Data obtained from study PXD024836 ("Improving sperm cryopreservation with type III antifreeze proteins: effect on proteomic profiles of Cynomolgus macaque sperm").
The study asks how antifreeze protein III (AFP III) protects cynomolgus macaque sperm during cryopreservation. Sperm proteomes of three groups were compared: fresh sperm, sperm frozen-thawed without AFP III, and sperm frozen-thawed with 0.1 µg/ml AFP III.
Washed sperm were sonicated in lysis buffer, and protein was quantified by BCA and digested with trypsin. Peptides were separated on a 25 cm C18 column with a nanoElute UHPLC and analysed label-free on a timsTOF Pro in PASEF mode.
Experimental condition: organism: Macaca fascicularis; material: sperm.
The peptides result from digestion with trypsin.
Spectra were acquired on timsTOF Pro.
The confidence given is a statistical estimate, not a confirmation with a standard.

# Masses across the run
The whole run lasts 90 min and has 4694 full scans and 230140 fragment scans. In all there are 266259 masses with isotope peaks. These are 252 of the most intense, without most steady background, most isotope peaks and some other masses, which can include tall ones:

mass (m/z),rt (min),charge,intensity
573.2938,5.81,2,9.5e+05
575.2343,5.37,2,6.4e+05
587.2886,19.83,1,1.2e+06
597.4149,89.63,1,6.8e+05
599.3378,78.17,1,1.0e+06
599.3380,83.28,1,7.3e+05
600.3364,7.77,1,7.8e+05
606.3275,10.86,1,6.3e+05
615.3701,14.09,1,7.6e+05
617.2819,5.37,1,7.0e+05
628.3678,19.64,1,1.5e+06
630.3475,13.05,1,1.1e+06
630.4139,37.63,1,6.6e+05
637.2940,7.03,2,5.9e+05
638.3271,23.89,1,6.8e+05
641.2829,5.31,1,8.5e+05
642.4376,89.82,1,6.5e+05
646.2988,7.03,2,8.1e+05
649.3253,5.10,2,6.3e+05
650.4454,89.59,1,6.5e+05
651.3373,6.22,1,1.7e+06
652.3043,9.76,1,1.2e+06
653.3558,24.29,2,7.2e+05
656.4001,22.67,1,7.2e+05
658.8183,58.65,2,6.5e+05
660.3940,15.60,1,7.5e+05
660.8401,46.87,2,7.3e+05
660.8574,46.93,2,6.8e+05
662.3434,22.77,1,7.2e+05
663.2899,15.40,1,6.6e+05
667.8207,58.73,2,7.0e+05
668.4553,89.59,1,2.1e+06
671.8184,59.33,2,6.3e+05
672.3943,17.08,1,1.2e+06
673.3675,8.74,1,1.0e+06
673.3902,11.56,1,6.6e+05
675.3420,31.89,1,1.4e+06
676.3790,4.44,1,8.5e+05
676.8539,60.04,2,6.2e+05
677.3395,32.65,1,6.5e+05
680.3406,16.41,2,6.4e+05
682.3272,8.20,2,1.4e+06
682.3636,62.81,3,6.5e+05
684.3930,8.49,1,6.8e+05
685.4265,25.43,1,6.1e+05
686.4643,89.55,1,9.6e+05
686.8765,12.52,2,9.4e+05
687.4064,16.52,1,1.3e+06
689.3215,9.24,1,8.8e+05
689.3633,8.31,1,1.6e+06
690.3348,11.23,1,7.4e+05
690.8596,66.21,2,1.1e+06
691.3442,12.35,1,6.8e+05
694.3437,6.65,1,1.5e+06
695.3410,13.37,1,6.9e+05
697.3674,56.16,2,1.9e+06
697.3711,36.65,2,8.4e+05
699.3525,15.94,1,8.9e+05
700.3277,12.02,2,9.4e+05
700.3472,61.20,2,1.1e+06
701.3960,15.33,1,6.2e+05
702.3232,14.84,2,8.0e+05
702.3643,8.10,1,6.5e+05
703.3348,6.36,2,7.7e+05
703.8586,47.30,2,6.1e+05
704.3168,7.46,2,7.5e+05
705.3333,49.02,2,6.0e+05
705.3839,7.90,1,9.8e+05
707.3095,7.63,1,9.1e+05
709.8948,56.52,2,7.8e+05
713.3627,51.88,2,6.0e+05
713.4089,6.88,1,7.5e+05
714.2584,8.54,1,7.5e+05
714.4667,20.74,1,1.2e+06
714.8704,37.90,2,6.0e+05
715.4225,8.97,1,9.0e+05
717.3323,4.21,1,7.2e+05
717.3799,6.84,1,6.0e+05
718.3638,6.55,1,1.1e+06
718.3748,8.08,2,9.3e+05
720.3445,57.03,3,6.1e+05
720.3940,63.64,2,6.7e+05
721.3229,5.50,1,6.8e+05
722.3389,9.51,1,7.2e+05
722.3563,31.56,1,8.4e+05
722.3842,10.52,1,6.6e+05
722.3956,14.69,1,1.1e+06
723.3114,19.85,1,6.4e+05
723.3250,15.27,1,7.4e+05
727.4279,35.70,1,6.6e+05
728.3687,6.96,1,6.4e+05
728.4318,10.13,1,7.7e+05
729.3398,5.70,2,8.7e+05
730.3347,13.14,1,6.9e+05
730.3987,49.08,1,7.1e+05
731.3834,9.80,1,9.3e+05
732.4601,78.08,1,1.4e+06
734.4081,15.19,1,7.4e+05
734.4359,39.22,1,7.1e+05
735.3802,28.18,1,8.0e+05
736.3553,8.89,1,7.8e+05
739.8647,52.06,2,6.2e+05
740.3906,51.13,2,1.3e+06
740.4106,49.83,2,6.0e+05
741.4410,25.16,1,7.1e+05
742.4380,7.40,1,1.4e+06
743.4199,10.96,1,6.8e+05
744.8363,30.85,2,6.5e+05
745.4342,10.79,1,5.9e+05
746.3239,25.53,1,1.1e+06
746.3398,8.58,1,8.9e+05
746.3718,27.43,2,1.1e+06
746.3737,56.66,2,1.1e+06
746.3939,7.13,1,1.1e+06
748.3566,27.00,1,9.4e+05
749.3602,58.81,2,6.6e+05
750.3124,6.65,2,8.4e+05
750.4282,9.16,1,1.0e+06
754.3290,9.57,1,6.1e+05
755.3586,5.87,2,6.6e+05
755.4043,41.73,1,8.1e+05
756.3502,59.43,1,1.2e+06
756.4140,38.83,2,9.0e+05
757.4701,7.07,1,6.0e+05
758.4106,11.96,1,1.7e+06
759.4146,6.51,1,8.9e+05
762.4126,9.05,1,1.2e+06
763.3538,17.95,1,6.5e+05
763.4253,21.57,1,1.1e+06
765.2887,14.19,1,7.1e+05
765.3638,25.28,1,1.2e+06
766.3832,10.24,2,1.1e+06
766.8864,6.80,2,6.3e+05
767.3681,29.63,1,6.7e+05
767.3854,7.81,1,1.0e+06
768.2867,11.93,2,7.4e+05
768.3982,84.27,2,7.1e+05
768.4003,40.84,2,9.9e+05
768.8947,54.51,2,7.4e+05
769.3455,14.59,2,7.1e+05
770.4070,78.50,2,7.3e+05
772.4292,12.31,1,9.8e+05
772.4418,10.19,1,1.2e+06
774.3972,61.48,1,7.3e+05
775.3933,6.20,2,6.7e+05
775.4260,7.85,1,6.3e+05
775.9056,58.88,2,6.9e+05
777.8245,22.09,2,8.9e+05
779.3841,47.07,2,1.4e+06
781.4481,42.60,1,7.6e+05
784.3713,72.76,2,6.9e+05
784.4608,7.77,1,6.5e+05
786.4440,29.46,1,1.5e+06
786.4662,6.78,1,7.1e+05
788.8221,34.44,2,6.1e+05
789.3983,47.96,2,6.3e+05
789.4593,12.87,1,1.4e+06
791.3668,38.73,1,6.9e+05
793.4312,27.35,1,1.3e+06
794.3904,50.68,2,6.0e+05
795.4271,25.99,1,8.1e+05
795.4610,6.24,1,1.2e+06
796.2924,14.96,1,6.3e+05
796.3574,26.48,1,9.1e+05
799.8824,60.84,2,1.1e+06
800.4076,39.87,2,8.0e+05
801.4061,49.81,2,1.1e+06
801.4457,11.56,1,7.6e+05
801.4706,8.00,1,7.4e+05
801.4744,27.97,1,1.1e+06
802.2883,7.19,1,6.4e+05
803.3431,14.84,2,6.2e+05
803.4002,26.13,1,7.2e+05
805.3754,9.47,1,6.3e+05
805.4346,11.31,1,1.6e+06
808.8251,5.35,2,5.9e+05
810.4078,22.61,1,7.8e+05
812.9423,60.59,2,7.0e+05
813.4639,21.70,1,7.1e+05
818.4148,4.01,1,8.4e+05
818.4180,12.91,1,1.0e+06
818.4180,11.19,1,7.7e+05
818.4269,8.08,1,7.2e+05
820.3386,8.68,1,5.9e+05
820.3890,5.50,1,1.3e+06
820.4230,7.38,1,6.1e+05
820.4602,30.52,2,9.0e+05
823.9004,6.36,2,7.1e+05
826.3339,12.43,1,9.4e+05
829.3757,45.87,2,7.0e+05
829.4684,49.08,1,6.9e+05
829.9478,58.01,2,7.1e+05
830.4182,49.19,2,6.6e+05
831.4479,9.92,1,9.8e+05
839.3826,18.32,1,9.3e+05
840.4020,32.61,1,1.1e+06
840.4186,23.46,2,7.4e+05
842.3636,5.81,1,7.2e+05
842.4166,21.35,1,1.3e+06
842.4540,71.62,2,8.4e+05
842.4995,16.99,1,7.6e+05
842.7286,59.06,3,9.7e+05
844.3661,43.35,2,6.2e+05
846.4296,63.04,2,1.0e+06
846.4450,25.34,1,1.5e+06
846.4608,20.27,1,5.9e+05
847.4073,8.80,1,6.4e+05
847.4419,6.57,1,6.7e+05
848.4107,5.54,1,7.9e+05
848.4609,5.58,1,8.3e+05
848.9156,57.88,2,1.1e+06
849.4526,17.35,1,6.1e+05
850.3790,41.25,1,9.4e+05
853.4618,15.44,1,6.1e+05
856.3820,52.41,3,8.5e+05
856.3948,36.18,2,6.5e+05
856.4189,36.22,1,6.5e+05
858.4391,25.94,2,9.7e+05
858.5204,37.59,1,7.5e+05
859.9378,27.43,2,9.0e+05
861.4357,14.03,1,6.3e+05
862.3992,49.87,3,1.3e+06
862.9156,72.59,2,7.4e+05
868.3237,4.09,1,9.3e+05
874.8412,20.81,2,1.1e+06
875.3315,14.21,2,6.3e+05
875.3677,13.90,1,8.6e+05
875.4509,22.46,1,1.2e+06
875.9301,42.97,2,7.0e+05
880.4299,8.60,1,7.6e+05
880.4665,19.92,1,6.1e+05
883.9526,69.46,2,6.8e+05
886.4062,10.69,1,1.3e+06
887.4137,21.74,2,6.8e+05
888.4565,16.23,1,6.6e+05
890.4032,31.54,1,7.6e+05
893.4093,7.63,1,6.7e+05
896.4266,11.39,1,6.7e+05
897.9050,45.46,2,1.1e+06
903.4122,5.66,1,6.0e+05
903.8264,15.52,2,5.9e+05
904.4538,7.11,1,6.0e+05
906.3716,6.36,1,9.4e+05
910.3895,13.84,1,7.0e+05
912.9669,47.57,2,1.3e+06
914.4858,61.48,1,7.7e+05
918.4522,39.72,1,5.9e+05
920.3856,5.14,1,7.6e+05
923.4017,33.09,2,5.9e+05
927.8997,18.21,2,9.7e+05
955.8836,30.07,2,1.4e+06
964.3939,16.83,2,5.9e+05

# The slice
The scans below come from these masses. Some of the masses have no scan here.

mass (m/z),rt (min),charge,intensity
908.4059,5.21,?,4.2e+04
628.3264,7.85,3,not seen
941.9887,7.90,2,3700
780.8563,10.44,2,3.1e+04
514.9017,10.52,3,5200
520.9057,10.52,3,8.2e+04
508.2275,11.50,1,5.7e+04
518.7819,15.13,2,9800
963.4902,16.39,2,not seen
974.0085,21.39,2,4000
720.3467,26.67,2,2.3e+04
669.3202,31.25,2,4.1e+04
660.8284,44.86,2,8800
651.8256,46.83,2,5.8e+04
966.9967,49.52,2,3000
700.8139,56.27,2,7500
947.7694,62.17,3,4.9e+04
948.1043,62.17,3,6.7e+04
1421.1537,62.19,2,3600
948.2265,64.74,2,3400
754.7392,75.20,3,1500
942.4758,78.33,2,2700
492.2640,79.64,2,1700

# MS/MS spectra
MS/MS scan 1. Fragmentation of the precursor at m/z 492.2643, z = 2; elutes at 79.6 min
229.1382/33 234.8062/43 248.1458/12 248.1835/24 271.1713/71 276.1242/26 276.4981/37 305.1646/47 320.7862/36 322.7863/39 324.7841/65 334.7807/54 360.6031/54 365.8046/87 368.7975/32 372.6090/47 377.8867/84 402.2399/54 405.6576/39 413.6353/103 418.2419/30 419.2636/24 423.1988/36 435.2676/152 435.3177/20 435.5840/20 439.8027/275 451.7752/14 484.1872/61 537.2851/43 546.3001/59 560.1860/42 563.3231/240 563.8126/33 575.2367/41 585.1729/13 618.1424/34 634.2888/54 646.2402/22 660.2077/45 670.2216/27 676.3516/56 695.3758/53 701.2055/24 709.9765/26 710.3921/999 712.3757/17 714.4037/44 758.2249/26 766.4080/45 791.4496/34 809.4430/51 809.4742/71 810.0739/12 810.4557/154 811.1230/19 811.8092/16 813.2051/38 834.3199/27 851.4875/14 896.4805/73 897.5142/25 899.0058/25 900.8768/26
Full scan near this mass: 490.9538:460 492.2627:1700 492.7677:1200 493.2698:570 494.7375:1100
Proposed peptides:
1) SSVFQFLR (confidence 98%)
Assignments: 710.39: y5, 563.32: y4, 435.27: y3, 271.17: y2-NH3, 809.47: y6, 546.30: y4-NH3, 418.24: y3-NH3

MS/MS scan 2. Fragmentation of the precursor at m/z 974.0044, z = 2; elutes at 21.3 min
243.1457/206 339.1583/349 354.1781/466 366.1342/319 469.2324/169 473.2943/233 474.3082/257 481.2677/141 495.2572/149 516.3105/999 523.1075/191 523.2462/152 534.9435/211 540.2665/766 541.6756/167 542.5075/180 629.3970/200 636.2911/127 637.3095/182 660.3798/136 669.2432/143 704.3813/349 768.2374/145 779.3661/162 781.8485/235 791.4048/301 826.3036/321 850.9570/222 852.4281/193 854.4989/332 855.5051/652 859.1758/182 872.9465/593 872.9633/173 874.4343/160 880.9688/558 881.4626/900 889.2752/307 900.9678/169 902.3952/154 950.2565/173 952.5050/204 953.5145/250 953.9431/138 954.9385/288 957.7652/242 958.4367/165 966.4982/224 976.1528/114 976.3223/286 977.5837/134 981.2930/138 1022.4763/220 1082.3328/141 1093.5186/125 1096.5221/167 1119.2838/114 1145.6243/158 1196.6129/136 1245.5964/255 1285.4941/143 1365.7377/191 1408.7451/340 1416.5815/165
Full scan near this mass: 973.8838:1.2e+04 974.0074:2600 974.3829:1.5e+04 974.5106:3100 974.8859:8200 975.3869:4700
Proposed peptides:
1) VSPQQPGPSGSAPQLPKTK(carb) (confidence 30%)
2) VSPQQPGPSGSAPQLPK(carb)TK (confidence 10%)
3) none of these (confidence 60%)
The site of the modification is ambiguous.
Assignments, taking the likeliest candidate: 516.31: y4, 881.46: y17²⁺ M+1, 880.97: y17²⁺, 704.38: y14²⁺, 854.50: y7, 791.40: b8, 1022.48: b11, 629.40: y5, 523.25: b5-NH3, 1093.52: b12

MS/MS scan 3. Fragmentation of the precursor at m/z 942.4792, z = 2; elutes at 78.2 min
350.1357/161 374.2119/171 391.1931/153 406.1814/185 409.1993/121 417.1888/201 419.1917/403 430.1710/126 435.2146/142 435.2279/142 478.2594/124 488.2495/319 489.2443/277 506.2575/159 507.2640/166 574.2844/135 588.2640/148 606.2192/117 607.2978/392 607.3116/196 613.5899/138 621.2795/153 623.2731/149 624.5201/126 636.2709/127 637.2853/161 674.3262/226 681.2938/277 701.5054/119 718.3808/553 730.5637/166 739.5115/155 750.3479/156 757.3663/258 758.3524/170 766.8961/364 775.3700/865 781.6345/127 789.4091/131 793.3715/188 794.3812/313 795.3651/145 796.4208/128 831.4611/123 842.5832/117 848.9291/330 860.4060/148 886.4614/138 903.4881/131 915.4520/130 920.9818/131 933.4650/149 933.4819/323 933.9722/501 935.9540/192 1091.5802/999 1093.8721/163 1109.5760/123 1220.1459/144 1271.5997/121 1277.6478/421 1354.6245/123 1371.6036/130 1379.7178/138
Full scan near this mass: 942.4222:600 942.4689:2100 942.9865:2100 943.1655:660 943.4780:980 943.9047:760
Proposed peptides:
1) GIYTATWPYLNWIASK (confidence 90%)
Assignments: 1091.58: y9, 775.37: b7-H2O, 718.38: y6, 933.97: parent-NH3²⁺, 1277.65: y10, 766.90: y13-H2O²⁺, 848.93: y14-NH3²⁺, 933.48: parent-H2O²⁺, 488.25: b5-H2O, 674.33: int PYLNW, 607.31: b6, 793.37: b7, 506.26: b5, 391.19: int YLN, 435.23: b4, 478.26: a5, 831.46: y7

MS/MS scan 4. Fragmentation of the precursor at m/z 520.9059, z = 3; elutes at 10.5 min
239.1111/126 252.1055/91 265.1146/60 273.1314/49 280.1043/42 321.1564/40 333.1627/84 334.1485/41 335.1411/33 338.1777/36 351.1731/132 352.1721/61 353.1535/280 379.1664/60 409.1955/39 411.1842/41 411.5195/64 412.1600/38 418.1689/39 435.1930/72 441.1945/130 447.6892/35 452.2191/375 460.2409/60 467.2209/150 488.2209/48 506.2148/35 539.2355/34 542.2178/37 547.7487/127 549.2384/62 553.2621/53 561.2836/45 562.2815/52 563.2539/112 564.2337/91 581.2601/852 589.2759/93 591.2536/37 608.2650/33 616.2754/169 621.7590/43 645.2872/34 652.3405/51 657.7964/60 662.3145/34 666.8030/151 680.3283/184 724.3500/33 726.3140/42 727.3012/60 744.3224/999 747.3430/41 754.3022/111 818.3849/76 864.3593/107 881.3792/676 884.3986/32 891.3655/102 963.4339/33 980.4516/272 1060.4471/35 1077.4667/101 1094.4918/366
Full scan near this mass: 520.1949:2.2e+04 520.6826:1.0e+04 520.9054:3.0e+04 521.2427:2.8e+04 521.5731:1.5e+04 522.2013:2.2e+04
Proposed peptides:
1) DITHNVHYENYR (confidence 99%)
Assignments: 744.32: y5, 581.26: b5, 881.38: y6, 452.22: y3, 1094.49: y8, 353.15: int THN, 980.45: b8, 680.33: b6, 616.28: y9²⁺, 666.80: y10²⁺, 467.22: b4, 351.17: int HNV, 441.19: y6²⁺, 547.75: y8²⁺, 239.11: int TH, 563.25: b5-H2O, 864.36: y6-NH3, 1077.47: y8-NH3, 252.11: int HN, 564.23: b5-NH3, 435.19: y3-NH3, 727.30: y5-NH3, 657.80: y10-H2O²⁺, 553.26: a5, 726.31: y5-H2O, 411.18: y9³⁺, 321.16: y2-NH3, 409.20: b7²⁺, 338.18: y2, 539.24: y8-NH3²⁺, 662.31: b6-H2O, 335.14: int THN-H2O

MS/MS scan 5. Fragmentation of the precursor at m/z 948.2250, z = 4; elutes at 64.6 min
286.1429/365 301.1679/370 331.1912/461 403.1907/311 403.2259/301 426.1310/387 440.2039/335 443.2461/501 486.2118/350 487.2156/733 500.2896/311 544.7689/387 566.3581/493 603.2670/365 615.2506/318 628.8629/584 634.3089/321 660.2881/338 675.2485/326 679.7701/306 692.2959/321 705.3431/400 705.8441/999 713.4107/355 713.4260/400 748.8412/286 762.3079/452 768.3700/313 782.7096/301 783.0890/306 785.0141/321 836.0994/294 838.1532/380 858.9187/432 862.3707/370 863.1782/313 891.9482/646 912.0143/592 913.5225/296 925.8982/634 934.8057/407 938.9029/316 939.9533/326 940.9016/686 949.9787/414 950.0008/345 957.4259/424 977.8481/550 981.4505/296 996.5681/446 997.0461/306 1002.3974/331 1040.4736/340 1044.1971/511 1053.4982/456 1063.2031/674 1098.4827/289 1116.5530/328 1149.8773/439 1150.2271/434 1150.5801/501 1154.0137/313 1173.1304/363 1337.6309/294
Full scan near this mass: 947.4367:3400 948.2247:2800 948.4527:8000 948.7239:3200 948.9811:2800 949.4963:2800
Proposed peptides:
1) VEPKSC(cam)DKTHTC(cam)PPC(cam)PAPELLGGPSVFLFPPKPK isolated at M+2 (confidence 60%)
2) none of these (confidence 40%)
Assignments: 912.01: y17²⁺, 628.86: y11²⁺, 566.36: y5, 713.43: y6, 1173.13: y22²⁺, 938.90: b16-H2O²⁺

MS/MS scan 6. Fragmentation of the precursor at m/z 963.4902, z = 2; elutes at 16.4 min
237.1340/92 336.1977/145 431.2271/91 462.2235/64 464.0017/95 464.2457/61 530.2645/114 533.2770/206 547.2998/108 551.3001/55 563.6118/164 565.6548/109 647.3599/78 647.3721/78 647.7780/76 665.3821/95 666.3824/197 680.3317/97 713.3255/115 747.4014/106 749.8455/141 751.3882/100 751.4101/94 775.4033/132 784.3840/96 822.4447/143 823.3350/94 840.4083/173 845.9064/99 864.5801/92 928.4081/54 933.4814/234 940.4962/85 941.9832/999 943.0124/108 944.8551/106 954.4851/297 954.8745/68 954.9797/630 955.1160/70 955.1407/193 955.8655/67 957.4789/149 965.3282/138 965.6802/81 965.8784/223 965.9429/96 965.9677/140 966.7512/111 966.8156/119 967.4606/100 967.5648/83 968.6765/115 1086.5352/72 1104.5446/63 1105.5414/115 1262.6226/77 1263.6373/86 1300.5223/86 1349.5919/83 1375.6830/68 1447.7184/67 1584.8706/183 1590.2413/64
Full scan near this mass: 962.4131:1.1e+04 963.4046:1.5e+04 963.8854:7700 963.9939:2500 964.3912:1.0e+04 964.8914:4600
Proposed peptides:
1) HVVQSISAEQEK(carb)ETVAK (confidence 30%)
2) HVVQSISAEQEKETVAK(carb) (confidence 10%)
3) none of these (confidence 60%)
The site of the modification is ambiguous.
Assignments, taking the likeliest candidate: 954.98: parent-NH3²⁺, 954.49: parent-H2O²⁺, 933.48: b9-H2O, 533.28: b5-H2O, 336.20: b3, 822.44: b8, 547.30: y5, 751.41: b7, 237.13: b2, 647.36: b6-NH3, 1262.62: y11, 1086.54: y9-H2O, 1375.68: y12, 1104.54: y9, 551.30: b5

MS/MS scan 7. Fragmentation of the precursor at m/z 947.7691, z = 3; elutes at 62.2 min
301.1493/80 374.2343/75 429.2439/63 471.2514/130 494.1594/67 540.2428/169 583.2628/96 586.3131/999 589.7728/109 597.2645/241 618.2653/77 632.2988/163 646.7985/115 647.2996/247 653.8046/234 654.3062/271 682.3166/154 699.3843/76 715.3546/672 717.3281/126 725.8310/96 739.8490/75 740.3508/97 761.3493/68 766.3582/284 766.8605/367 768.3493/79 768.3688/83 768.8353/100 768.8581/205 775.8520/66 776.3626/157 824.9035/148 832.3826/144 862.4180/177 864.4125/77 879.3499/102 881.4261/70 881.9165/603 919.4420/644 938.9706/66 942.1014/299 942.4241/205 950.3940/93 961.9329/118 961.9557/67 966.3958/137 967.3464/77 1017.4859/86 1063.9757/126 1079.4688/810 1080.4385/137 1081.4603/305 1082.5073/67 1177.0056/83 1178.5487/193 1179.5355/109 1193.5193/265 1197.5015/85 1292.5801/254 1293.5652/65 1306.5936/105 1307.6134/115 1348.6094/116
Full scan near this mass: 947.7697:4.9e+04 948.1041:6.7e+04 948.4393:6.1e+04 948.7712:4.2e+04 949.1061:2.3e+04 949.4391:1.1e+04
Proposed peptides:
1) ILASSC(cam)C(cam)SSNILGSVNVC(cam)GFEPDQVK (confidence 99%)
Assignments: 586.31: y5, 1079.47: y9, 715.35: y6, 919.44: y8, 942.10: parent-NH3³⁺, 1193.52: b11, 1292.58: y11, 1178.55: y10, 862.42: y7, 540.24: y9²⁺, 632.30: b6, 824.90: y15²⁺, 1080.44: b10, 966.40: b9, 471.25: y4-H2O, 646.80: y11²⁺, 589.77: y10²⁺, 1306.59: b12, 879.35: b8, 740.35: y13²⁺ M+1, 1177.01: y21-NH3²⁺, 768.37: y14²⁺, 301.15: int SVN, 374.23: y3, 739.85: y13²⁺, 881.43: y16²⁺

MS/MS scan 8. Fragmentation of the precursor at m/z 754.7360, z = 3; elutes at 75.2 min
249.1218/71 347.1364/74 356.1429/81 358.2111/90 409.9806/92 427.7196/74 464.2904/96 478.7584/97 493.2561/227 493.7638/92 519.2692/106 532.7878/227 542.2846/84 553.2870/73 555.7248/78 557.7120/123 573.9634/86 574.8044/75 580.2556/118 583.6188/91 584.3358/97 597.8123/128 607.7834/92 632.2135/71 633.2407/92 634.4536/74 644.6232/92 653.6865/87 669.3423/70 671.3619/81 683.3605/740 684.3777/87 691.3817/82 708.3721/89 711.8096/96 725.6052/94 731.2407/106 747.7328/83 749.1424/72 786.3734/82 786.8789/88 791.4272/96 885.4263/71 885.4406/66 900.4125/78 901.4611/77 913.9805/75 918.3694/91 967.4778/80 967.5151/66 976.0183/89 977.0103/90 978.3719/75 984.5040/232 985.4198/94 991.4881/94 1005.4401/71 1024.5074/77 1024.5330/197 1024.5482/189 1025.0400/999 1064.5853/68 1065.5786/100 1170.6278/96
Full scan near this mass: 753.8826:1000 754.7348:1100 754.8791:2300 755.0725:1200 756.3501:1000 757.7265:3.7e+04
Proposed peptides:
1) TLPEELRPYVPLFC(cam)SVLTK (confidence 60%)
2) none of these (confidence 40%)
Assignments: 683.36: b6, 532.79: y9²⁺, 1024.55: y17²⁺, 976.02: y16²⁺, 427.72: y7²⁺, 1064.59: y9, 967.52: y8

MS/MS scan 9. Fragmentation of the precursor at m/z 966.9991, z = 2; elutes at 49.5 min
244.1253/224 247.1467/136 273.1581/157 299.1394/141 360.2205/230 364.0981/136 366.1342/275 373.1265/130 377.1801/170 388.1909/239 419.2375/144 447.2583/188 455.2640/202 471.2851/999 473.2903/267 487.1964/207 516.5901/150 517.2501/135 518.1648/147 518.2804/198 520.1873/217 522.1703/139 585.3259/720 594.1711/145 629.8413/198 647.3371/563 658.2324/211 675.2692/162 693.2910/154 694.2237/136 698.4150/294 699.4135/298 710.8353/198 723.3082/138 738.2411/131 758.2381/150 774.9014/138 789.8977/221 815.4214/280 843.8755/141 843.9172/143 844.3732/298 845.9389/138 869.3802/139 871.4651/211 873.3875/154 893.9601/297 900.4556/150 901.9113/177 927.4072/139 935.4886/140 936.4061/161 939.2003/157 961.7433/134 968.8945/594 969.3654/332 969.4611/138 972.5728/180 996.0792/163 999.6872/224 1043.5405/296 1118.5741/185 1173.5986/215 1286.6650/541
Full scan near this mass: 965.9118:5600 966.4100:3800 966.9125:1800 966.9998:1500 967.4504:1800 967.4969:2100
Proposed peptides:
1) VFISAEPAPSPETHIIPQ (confidence 55%)
2) none of these (confidence 45%)
Assignments: 647.34: b6, 1286.67: y12, 893.96: b17²⁺, 815.42: b8, 360.22: b3, 244.13: y2, 447.26: b4, 1118.57: y10, 843.92: y16²⁺, 247.15: b2

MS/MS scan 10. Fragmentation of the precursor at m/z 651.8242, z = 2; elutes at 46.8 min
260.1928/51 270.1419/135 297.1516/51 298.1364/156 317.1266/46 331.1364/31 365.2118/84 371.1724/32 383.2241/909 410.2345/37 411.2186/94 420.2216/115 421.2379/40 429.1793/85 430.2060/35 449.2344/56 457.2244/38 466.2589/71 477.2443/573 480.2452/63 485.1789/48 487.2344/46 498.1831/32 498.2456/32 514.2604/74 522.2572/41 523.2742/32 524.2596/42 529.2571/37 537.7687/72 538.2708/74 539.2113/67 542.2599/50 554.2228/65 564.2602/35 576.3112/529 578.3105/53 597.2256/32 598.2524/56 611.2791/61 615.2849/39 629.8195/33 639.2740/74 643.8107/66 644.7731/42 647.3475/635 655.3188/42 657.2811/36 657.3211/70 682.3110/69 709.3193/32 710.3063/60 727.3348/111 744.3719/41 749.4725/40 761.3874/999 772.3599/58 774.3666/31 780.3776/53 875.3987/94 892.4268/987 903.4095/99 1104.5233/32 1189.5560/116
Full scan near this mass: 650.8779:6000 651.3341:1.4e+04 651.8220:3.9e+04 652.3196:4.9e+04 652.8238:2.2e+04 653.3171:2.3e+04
Proposed peptides:
1) IDS(-h2o)LMNAVGC(cam)LK (confidence 75%)
2) ID(-h2o)SLMNAVGC(cam)LK (confidence 15%)
3) none of these (confidence 10%)
The site of the modification is ambiguous.
Assignments, taking the likeliest candidate: 761.39: y7, 892.43: y8, 383.22: a4, 647.35: y6, 477.24: y4, 576.31: y5, 298.14: b3, 270.14: a3, 1189.56: y11, 420.22: y3, 727.33: b7, 875.40: y8-NH3, 411.22: b4, 639.27: b6-NH3, 514.26: a5, 538.27: y10²⁺ M+1, 537.77: y10²⁺, 710.31: b7-NH3, 260.19: y2, 542.26: b5, 317.13: int MNA, 529.26: y10-NH3²⁺, 430.21: int LMNA, 709.32: b7-H2O, 331.14: int GC(cam)L

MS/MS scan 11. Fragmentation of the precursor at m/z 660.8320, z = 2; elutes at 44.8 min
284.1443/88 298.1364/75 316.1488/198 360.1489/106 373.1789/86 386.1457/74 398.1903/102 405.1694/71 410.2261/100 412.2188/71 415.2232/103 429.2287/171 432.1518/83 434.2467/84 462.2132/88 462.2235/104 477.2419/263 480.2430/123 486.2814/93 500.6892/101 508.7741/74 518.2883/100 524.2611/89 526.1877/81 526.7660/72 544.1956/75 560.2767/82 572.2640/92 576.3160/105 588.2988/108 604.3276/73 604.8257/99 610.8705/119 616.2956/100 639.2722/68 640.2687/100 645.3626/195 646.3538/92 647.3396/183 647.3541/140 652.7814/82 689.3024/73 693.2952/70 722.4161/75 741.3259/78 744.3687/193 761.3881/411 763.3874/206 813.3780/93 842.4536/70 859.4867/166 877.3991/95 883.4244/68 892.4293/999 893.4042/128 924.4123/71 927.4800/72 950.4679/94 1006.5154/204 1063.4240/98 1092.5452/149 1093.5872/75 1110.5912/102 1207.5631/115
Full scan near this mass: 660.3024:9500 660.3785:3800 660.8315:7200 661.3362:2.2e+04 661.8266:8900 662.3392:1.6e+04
Proposed peptides:
1) IDSLMNAVGC(cam)LK (confidence 99%)
Assignments: 892.43: y8, 761.39: y7, 477.24: y4, 316.15: b3, 744.37: y7-NH3, 429.23: b4, 1092.55: y10, 647.35: y6, 1207.56: y11, 576.32: y5, 560.28: b5, 298.14: b3-H2O, 883.42: b9-H2O

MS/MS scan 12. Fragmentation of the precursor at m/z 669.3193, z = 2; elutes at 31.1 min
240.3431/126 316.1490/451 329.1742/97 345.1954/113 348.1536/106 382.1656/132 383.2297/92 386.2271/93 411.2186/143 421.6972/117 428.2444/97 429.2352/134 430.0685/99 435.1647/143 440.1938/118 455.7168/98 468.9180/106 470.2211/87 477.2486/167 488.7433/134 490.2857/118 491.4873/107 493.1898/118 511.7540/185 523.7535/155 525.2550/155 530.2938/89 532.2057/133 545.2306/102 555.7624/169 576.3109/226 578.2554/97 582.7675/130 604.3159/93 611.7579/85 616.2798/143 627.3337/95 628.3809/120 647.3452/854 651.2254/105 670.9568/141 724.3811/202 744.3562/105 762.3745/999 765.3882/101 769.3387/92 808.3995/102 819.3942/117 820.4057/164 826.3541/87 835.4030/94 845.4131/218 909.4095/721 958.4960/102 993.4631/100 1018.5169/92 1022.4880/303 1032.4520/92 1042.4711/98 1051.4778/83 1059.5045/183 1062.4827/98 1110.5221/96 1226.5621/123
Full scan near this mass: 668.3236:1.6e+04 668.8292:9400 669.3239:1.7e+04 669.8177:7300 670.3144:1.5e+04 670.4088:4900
Relative to scan 11, this peptide measures about 16.97 Da heavier. The peaks in common include that scan's b3, b4, y4, y5 and y6. Moved by the same mass: scan 11's y8 to 909.41.
Proposed peptides:
1) IDSLM(ox)N(deam)AVGC(cam)LK (confidence 99%)
Assignments: 762.37: y7, 647.35: y6, 909.41: y8, 316.15: b3, 1022.49: y9, 576.31: y5, 845.41: y8-CH4SO, 511.75: y9²⁺, 477.25: y4, 411.22: b4-H2O, 429.24: b4, 348.15: int SLM(ox), 958.50: y9-CH4SO

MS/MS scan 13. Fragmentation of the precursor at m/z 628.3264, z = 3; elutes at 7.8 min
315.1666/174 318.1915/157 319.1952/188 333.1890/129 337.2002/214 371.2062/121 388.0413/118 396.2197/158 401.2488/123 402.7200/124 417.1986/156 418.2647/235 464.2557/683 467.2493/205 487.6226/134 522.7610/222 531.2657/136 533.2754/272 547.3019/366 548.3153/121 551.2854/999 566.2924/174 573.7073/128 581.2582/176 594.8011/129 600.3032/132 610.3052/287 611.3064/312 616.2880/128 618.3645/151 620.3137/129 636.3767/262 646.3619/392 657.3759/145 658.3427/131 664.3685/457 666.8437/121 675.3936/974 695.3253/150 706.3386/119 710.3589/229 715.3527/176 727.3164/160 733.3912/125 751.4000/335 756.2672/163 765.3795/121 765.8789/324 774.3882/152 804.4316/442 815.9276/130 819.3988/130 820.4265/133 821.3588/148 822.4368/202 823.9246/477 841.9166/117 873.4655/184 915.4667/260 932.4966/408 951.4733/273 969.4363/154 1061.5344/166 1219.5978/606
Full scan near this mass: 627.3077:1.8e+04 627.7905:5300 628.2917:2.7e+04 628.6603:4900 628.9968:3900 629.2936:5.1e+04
Proposed peptides:
1) HVVQSISAEQEKETVAK (confidence 99%)
Assignments: 551.29: b5, 675.39: y6, 464.26: b4, 1219.60: y11, 823.92: y15²⁺, 664.37: b6, 804.43: y7, 932.50: y8, 646.36: b6-H2O, 547.30: y5, 751.40: b7, 765.88: y14-NH3²⁺, 610.31: y11²⁺, 951.47: b9, 533.28: b5-H2O, 636.38: a6, 915.47: y8-NH3, 418.26: y4, 710.36: y13²⁺, 522.76: y9-NH3²⁺, 822.44: b8, 873.47: y16²⁺, 1061.53: y9, 318.19: b3-H2O, 774.39: y14²⁺, 657.38: y6-H2O, 531.27: b10-H2O²⁺, 733.39: b7-H2O, 402.72: y7²⁺, 666.84: y12²⁺, 765.38: y14-H2O²⁺

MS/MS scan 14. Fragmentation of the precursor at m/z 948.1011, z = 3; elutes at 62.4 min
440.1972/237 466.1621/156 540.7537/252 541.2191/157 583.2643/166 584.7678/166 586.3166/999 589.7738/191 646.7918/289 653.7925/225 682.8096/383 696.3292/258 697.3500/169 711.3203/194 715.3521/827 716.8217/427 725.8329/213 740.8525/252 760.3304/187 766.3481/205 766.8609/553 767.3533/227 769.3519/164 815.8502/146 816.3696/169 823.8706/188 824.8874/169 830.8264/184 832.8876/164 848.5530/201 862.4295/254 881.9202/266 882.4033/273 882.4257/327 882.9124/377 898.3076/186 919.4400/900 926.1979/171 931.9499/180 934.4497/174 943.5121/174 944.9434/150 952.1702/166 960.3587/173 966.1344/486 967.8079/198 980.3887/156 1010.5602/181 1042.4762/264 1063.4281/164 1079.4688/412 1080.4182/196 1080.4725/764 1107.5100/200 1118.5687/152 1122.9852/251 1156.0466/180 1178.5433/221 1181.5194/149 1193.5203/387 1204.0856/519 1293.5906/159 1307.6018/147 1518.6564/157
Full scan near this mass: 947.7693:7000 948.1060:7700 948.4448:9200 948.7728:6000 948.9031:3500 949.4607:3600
Proposed peptides:
1) ILASSC(cam)C(cam)SSNILGSVNVC(cam)GFEPDQVK isolated at M+1 (confidence 80%)
2) ILASSC(cam)C(cam)SSNILGSVN(deam)VC(cam)GFEPDQVK (confidence 5%)
Assignments, taking the likeliest candidate: 586.32: y5, 919.44: y8, 715.35: y6, 1080.47: y9 M+1, 1079.47: y9, 1193.52: b11, 646.79: y11²⁺, 696.33: y12²⁺, 862.43: y7, 1178.54: y10, 1080.42: b10, 589.77: y10²⁺, 697.35: y6-H2O, 816.37: y15-NH3²⁺, 824.89: y15²⁺, 1063.43: b10-NH3, 1518.66: y14-NH3

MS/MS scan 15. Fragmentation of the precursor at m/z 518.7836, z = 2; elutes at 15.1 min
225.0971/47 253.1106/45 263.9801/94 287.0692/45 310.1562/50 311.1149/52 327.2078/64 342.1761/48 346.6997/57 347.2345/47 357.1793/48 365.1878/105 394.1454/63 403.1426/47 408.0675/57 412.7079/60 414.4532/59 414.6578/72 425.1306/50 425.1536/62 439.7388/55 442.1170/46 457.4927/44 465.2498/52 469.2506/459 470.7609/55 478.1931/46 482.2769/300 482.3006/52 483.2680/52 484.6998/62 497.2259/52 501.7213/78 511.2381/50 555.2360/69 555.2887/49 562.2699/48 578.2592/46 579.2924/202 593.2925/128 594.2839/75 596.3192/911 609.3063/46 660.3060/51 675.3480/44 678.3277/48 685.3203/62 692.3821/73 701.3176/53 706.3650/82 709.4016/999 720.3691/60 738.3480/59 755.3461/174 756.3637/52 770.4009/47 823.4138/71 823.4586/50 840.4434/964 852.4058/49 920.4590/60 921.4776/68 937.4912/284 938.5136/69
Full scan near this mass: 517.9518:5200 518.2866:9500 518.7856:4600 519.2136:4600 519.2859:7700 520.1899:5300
Proposed peptides:
1) VPMINHLGR (confidence 99%)
Assignments: 709.40: y6, 840.44: y7, 596.32: y5, 469.25: y8²⁺, 482.28: y4, 937.49: y8, 579.29: y5-NH3, 365.19: int INH, 706.37: int PMINHL, 692.38: y6-NH3, 823.41: y7-NH3, 327.21: y3-H2O, 920.46: y8-NH3, 465.25: y4-NH3, 310.16: b3-H2O, 555.29: b5

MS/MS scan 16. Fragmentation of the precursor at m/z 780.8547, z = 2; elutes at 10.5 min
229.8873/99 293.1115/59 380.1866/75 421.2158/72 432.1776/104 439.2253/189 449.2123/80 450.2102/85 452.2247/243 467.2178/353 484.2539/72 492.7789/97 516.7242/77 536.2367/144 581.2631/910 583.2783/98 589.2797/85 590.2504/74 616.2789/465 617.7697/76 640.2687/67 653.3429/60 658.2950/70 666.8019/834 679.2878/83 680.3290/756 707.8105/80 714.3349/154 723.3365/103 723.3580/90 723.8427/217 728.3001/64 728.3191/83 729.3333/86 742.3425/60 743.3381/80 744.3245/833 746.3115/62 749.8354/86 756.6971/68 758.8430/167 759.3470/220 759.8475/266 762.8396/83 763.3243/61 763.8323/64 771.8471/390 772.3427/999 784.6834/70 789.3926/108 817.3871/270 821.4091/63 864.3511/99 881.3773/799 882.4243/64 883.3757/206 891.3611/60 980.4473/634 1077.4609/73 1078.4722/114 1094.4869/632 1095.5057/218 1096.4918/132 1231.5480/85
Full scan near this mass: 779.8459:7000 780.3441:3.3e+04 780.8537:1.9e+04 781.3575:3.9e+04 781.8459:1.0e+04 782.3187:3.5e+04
The same neutral mass as scan 4, in a different charge state and at about the same time. Shared peaks include that scan's b6, b8, y3, y5, y6, y8, y9²⁺ and y10²⁺.
Proposed peptides:
1) DITHNVHYENYR (confidence 99%)
Assignments: 772.34: parent-NH3²⁺, 581.26: b5, 666.80: y10²⁺, 744.32: y5, 881.38: y6, 680.33: b6, 980.45: b8, 1094.49: y8, 616.28: y9²⁺, 771.85: parent-H2O²⁺, 467.22: b4, 817.39: b7, 452.22: y3, 439.23: a4, 714.33: y11-H2O²⁺, 789.39: a7, 723.34: y11²⁺, 864.35: y6-NH3, 1231.55: y9, 449.21: b4-H2O, 1077.46: y8-NH3, 658.30: y10-NH3²⁺, 293.11: int YE

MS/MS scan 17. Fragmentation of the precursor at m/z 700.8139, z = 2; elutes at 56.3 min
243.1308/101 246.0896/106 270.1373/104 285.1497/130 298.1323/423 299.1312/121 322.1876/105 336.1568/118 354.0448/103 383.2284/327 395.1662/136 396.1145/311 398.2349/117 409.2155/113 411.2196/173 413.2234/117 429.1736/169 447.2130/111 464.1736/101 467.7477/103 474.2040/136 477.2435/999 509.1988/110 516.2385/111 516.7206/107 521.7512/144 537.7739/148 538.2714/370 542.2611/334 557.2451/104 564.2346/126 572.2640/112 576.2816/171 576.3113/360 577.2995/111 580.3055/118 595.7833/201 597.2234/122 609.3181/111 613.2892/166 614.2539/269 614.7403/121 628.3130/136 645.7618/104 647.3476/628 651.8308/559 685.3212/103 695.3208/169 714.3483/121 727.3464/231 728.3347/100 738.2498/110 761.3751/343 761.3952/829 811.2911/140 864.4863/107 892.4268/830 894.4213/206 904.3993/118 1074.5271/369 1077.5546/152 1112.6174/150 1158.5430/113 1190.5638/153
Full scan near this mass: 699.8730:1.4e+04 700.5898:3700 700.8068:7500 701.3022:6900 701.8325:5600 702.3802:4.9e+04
Against scan 11, the neutral mass is about 79.96 Da heavier. Recurring here: that scan's y4, y5, y6, y7 and y8. Shifted by that mass: that scan's b3 to 396.11, b4 to 509.20.
Proposed peptides:
1) IDS(ph)LMNAVGC(cam)LK (confidence 99%)
Assignments: 477.24: y4, 892.43: y8, 761.40: y7, 647.35: y6, 651.83: parent-H3PO4²⁺, 298.13: b3-H3PO4, 1074.53: y10-H3PO4, 576.31: y5, 542.26: b5-H3PO4, 396.11: b3, 727.35: b7-H3PO4, 411.22: b4-H3PO4, 537.77: y10-H3PO4²⁺, 509.20: b4, 246.09: int MN

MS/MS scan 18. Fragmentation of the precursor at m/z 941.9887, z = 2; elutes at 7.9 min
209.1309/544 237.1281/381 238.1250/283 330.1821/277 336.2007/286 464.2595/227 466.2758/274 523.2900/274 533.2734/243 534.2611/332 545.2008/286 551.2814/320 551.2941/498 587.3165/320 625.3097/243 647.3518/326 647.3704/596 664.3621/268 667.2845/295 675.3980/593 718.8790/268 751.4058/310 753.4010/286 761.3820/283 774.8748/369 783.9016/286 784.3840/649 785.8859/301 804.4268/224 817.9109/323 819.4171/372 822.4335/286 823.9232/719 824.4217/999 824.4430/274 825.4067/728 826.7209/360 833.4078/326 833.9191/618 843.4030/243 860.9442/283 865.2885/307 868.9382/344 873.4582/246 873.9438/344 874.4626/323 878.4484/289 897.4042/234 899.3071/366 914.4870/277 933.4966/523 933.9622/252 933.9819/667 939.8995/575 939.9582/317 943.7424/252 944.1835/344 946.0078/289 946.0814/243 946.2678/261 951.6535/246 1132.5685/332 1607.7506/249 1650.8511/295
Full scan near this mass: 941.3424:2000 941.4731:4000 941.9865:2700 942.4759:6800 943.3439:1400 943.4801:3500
The same neutral mass as scan 13, in a different charge state and at about the same time. Recurring here: that scan's b4, b5, b6, b7, b8, y6, y15²⁺ and y16²⁺.
Proposed peptides:
1) HVVQSISAEQEKETVAK (confidence 99%)
Assignments: 824.42: b15-H2O²⁺, 823.92: y15²⁺, 675.40: y6, 933.50: parent-NH3²⁺, 551.29: b5, 774.87: b14-H2O²⁺, 868.94: b16²⁺, 534.26: b5-NH3, 1132.57: y10, 647.35: b6-NH3, 833.41: b15²⁺, 751.41: b7, 336.20: b3, 783.90: b14²⁺, 822.43: b8, 914.49: y8-H2O, 664.36: b6, 873.46: y16²⁺, 533.27: b5-H2O, 464.26: b4, 804.43: b8-H2O

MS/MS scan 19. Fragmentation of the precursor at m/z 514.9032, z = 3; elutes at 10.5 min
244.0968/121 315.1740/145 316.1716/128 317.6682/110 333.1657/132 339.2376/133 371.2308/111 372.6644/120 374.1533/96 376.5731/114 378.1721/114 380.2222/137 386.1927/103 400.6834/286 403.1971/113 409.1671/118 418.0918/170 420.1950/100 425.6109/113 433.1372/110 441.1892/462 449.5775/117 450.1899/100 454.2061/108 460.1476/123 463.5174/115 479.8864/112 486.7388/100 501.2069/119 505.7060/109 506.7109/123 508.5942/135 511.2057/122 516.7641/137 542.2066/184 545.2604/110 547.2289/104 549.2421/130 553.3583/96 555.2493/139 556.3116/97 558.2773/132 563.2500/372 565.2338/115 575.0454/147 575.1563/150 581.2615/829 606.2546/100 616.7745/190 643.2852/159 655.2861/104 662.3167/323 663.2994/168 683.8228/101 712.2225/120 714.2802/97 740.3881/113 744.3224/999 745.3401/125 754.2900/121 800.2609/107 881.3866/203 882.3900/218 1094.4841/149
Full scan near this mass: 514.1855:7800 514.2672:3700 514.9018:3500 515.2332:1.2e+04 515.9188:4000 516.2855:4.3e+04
Proposed peptides:
1) DIT(-h2o)HNVHYENYR (confidence 25%)
2) D(-h2o)ITHNVHYENYR (confidence 15%)
3) none of these (confidence 60%)
The site of the modification is ambiguous.
Assignments, taking the likeliest candidate: 744.32: y5, 581.26: y4, 441.19: y6²⁺, 563.25: b5, 662.32: b6, 882.39: y6 M+1, 881.39: y6, 1094.48: y8, 372.66: y5²⁺

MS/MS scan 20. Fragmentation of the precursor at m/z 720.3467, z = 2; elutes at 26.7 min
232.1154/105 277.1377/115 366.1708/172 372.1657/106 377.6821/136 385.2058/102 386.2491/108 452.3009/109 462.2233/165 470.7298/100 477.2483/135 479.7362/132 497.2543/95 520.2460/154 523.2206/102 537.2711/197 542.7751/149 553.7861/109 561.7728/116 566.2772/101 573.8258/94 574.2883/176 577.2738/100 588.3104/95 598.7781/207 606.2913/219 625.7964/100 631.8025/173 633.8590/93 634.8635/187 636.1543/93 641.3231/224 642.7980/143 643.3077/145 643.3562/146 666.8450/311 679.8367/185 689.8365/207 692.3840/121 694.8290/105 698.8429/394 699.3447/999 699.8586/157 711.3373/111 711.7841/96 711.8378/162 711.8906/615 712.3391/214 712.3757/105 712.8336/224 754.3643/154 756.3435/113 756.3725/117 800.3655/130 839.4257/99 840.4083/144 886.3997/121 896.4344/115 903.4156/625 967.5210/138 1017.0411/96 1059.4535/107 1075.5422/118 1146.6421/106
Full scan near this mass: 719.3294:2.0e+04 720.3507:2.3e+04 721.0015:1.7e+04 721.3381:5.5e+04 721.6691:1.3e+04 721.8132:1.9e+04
Proposed peptides:
1) LDHK(carb)FDLM(ox)YAK (confidence 90%)
Assignments: 903.42: y7, 641.32: y5, 606.29: y9²⁺, 712.34: parent-NH3²⁺ M+1, 537.27: b4, 574.29: y9-CH4SO²⁺, 366.17: b3, 711.84: parent-NH3²⁺, 520.25: b4-NH3, 886.40: y7-NH3, 756.34: y6, 711.34: parent-H2O²⁺

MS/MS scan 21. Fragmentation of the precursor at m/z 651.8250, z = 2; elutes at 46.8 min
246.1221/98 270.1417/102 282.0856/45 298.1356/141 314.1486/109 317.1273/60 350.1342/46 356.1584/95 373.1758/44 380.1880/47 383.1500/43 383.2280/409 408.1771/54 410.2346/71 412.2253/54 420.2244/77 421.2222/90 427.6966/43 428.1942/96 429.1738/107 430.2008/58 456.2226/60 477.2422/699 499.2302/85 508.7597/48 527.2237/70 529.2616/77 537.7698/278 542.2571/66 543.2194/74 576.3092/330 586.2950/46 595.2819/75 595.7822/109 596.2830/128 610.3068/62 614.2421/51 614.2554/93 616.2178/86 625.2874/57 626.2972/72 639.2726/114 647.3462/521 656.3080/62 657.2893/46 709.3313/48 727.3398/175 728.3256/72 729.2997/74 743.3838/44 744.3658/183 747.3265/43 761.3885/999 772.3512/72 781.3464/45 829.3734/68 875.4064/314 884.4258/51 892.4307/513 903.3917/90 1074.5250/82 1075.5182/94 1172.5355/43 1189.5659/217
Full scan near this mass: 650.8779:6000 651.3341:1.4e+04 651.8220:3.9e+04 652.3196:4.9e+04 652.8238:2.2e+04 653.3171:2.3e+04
Compared with scan 11, the neutral mass is about 18.01 Da lighter. Shared peaks include scan 11's y4, y5, y6, y7 and y8. Moved by the same mass: scan 11's b3 to 298.14, b5 to 542.26, y10 to 1074.53, y11 to 1189.57.
Proposed peptides:
1) IDS(-h2o)LMNAVGC(cam)LK (confidence 80%)
2) ID(-h2o)SLMNAVGC(cam)LK (confidence 5%)
3) none of these (confidence 15%)
The site of the modification is ambiguous.
Assignments, taking the likeliest candidate: 761.39: y7, 477.24: y4, 647.35: y6, 892.43: y8, 576.31: y5, 875.41: y8-NH3, 537.77: y10²⁺, 1189.57: y11, 744.37: y7-NH3, 727.34: b7, 298.14: b3, 596.28: y11²⁺ M+2, 639.27: b6-NH3, 595.78: y11²⁺ M+1, 314.15: int S(-h2o)LM, 429.17: int DS(-h2o)LM, 270.14: a3, 428.19: int S(-h2o)LMN, 1074.53: y10, 420.22: y3, 529.26: y10-NH3²⁺, 595.28: y11²⁺, 542.26: b5, 656.31: b6, 709.33: b7-H2O, 1172.54: y11-NH3

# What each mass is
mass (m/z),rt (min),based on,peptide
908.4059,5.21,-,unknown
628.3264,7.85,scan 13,HVVQSISAEQEKETVAK
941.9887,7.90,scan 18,HVVQSISAEQEKETVAK
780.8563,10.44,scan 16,DITHNVHYENYR
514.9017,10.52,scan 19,DIT(-h2o)HNVHYENYR (only a guess)
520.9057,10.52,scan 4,DITHNVHYENYR
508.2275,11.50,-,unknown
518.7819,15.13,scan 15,VPMINHLGR
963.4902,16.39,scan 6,HVVQSISAEQEK(carb)ETVAK (only a guess)
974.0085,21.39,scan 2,VSPQQPGPSGSAPQLPKTK(carb) (only a guess)
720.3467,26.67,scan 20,LDHK(carb)FDLM(ox)YAK
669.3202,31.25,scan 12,IDSLM(ox)N(deam)AVGC(cam)LK
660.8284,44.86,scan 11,IDSLMNAVGC(cam)LK
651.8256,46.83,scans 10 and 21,IDS(-h2o)LMNAVGC(cam)LK (site uncertain)
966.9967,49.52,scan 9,VFISAEPAPSPETHIIPQ (uncertain)
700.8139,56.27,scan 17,IDS(ph)LMNAVGC(cam)LK
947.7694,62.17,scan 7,ILASSC(cam)C(cam)SSNILGSVNVC(cam)GFEPDQVK
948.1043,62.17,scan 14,ILASSC(cam)C(cam)SSNILGSVNVC(cam)GFEPDQVK isolated at M+1 (modification uncertain)
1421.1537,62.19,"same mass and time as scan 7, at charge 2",ILASSC(cam)C(cam)SSNILGSVNVC(cam)GFEPDQVK
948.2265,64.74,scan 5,VEPKSC(cam)DKTHTC(cam)PPC(cam)PAPELLGGPSVFLFPPKPK isolated at M+2 (uncertain)
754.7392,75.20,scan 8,TLPEELRPYVPLFC(cam)SVLTK (uncertain)
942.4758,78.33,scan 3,GIYTATWPYLNWIASK
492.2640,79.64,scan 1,SSVFQFLR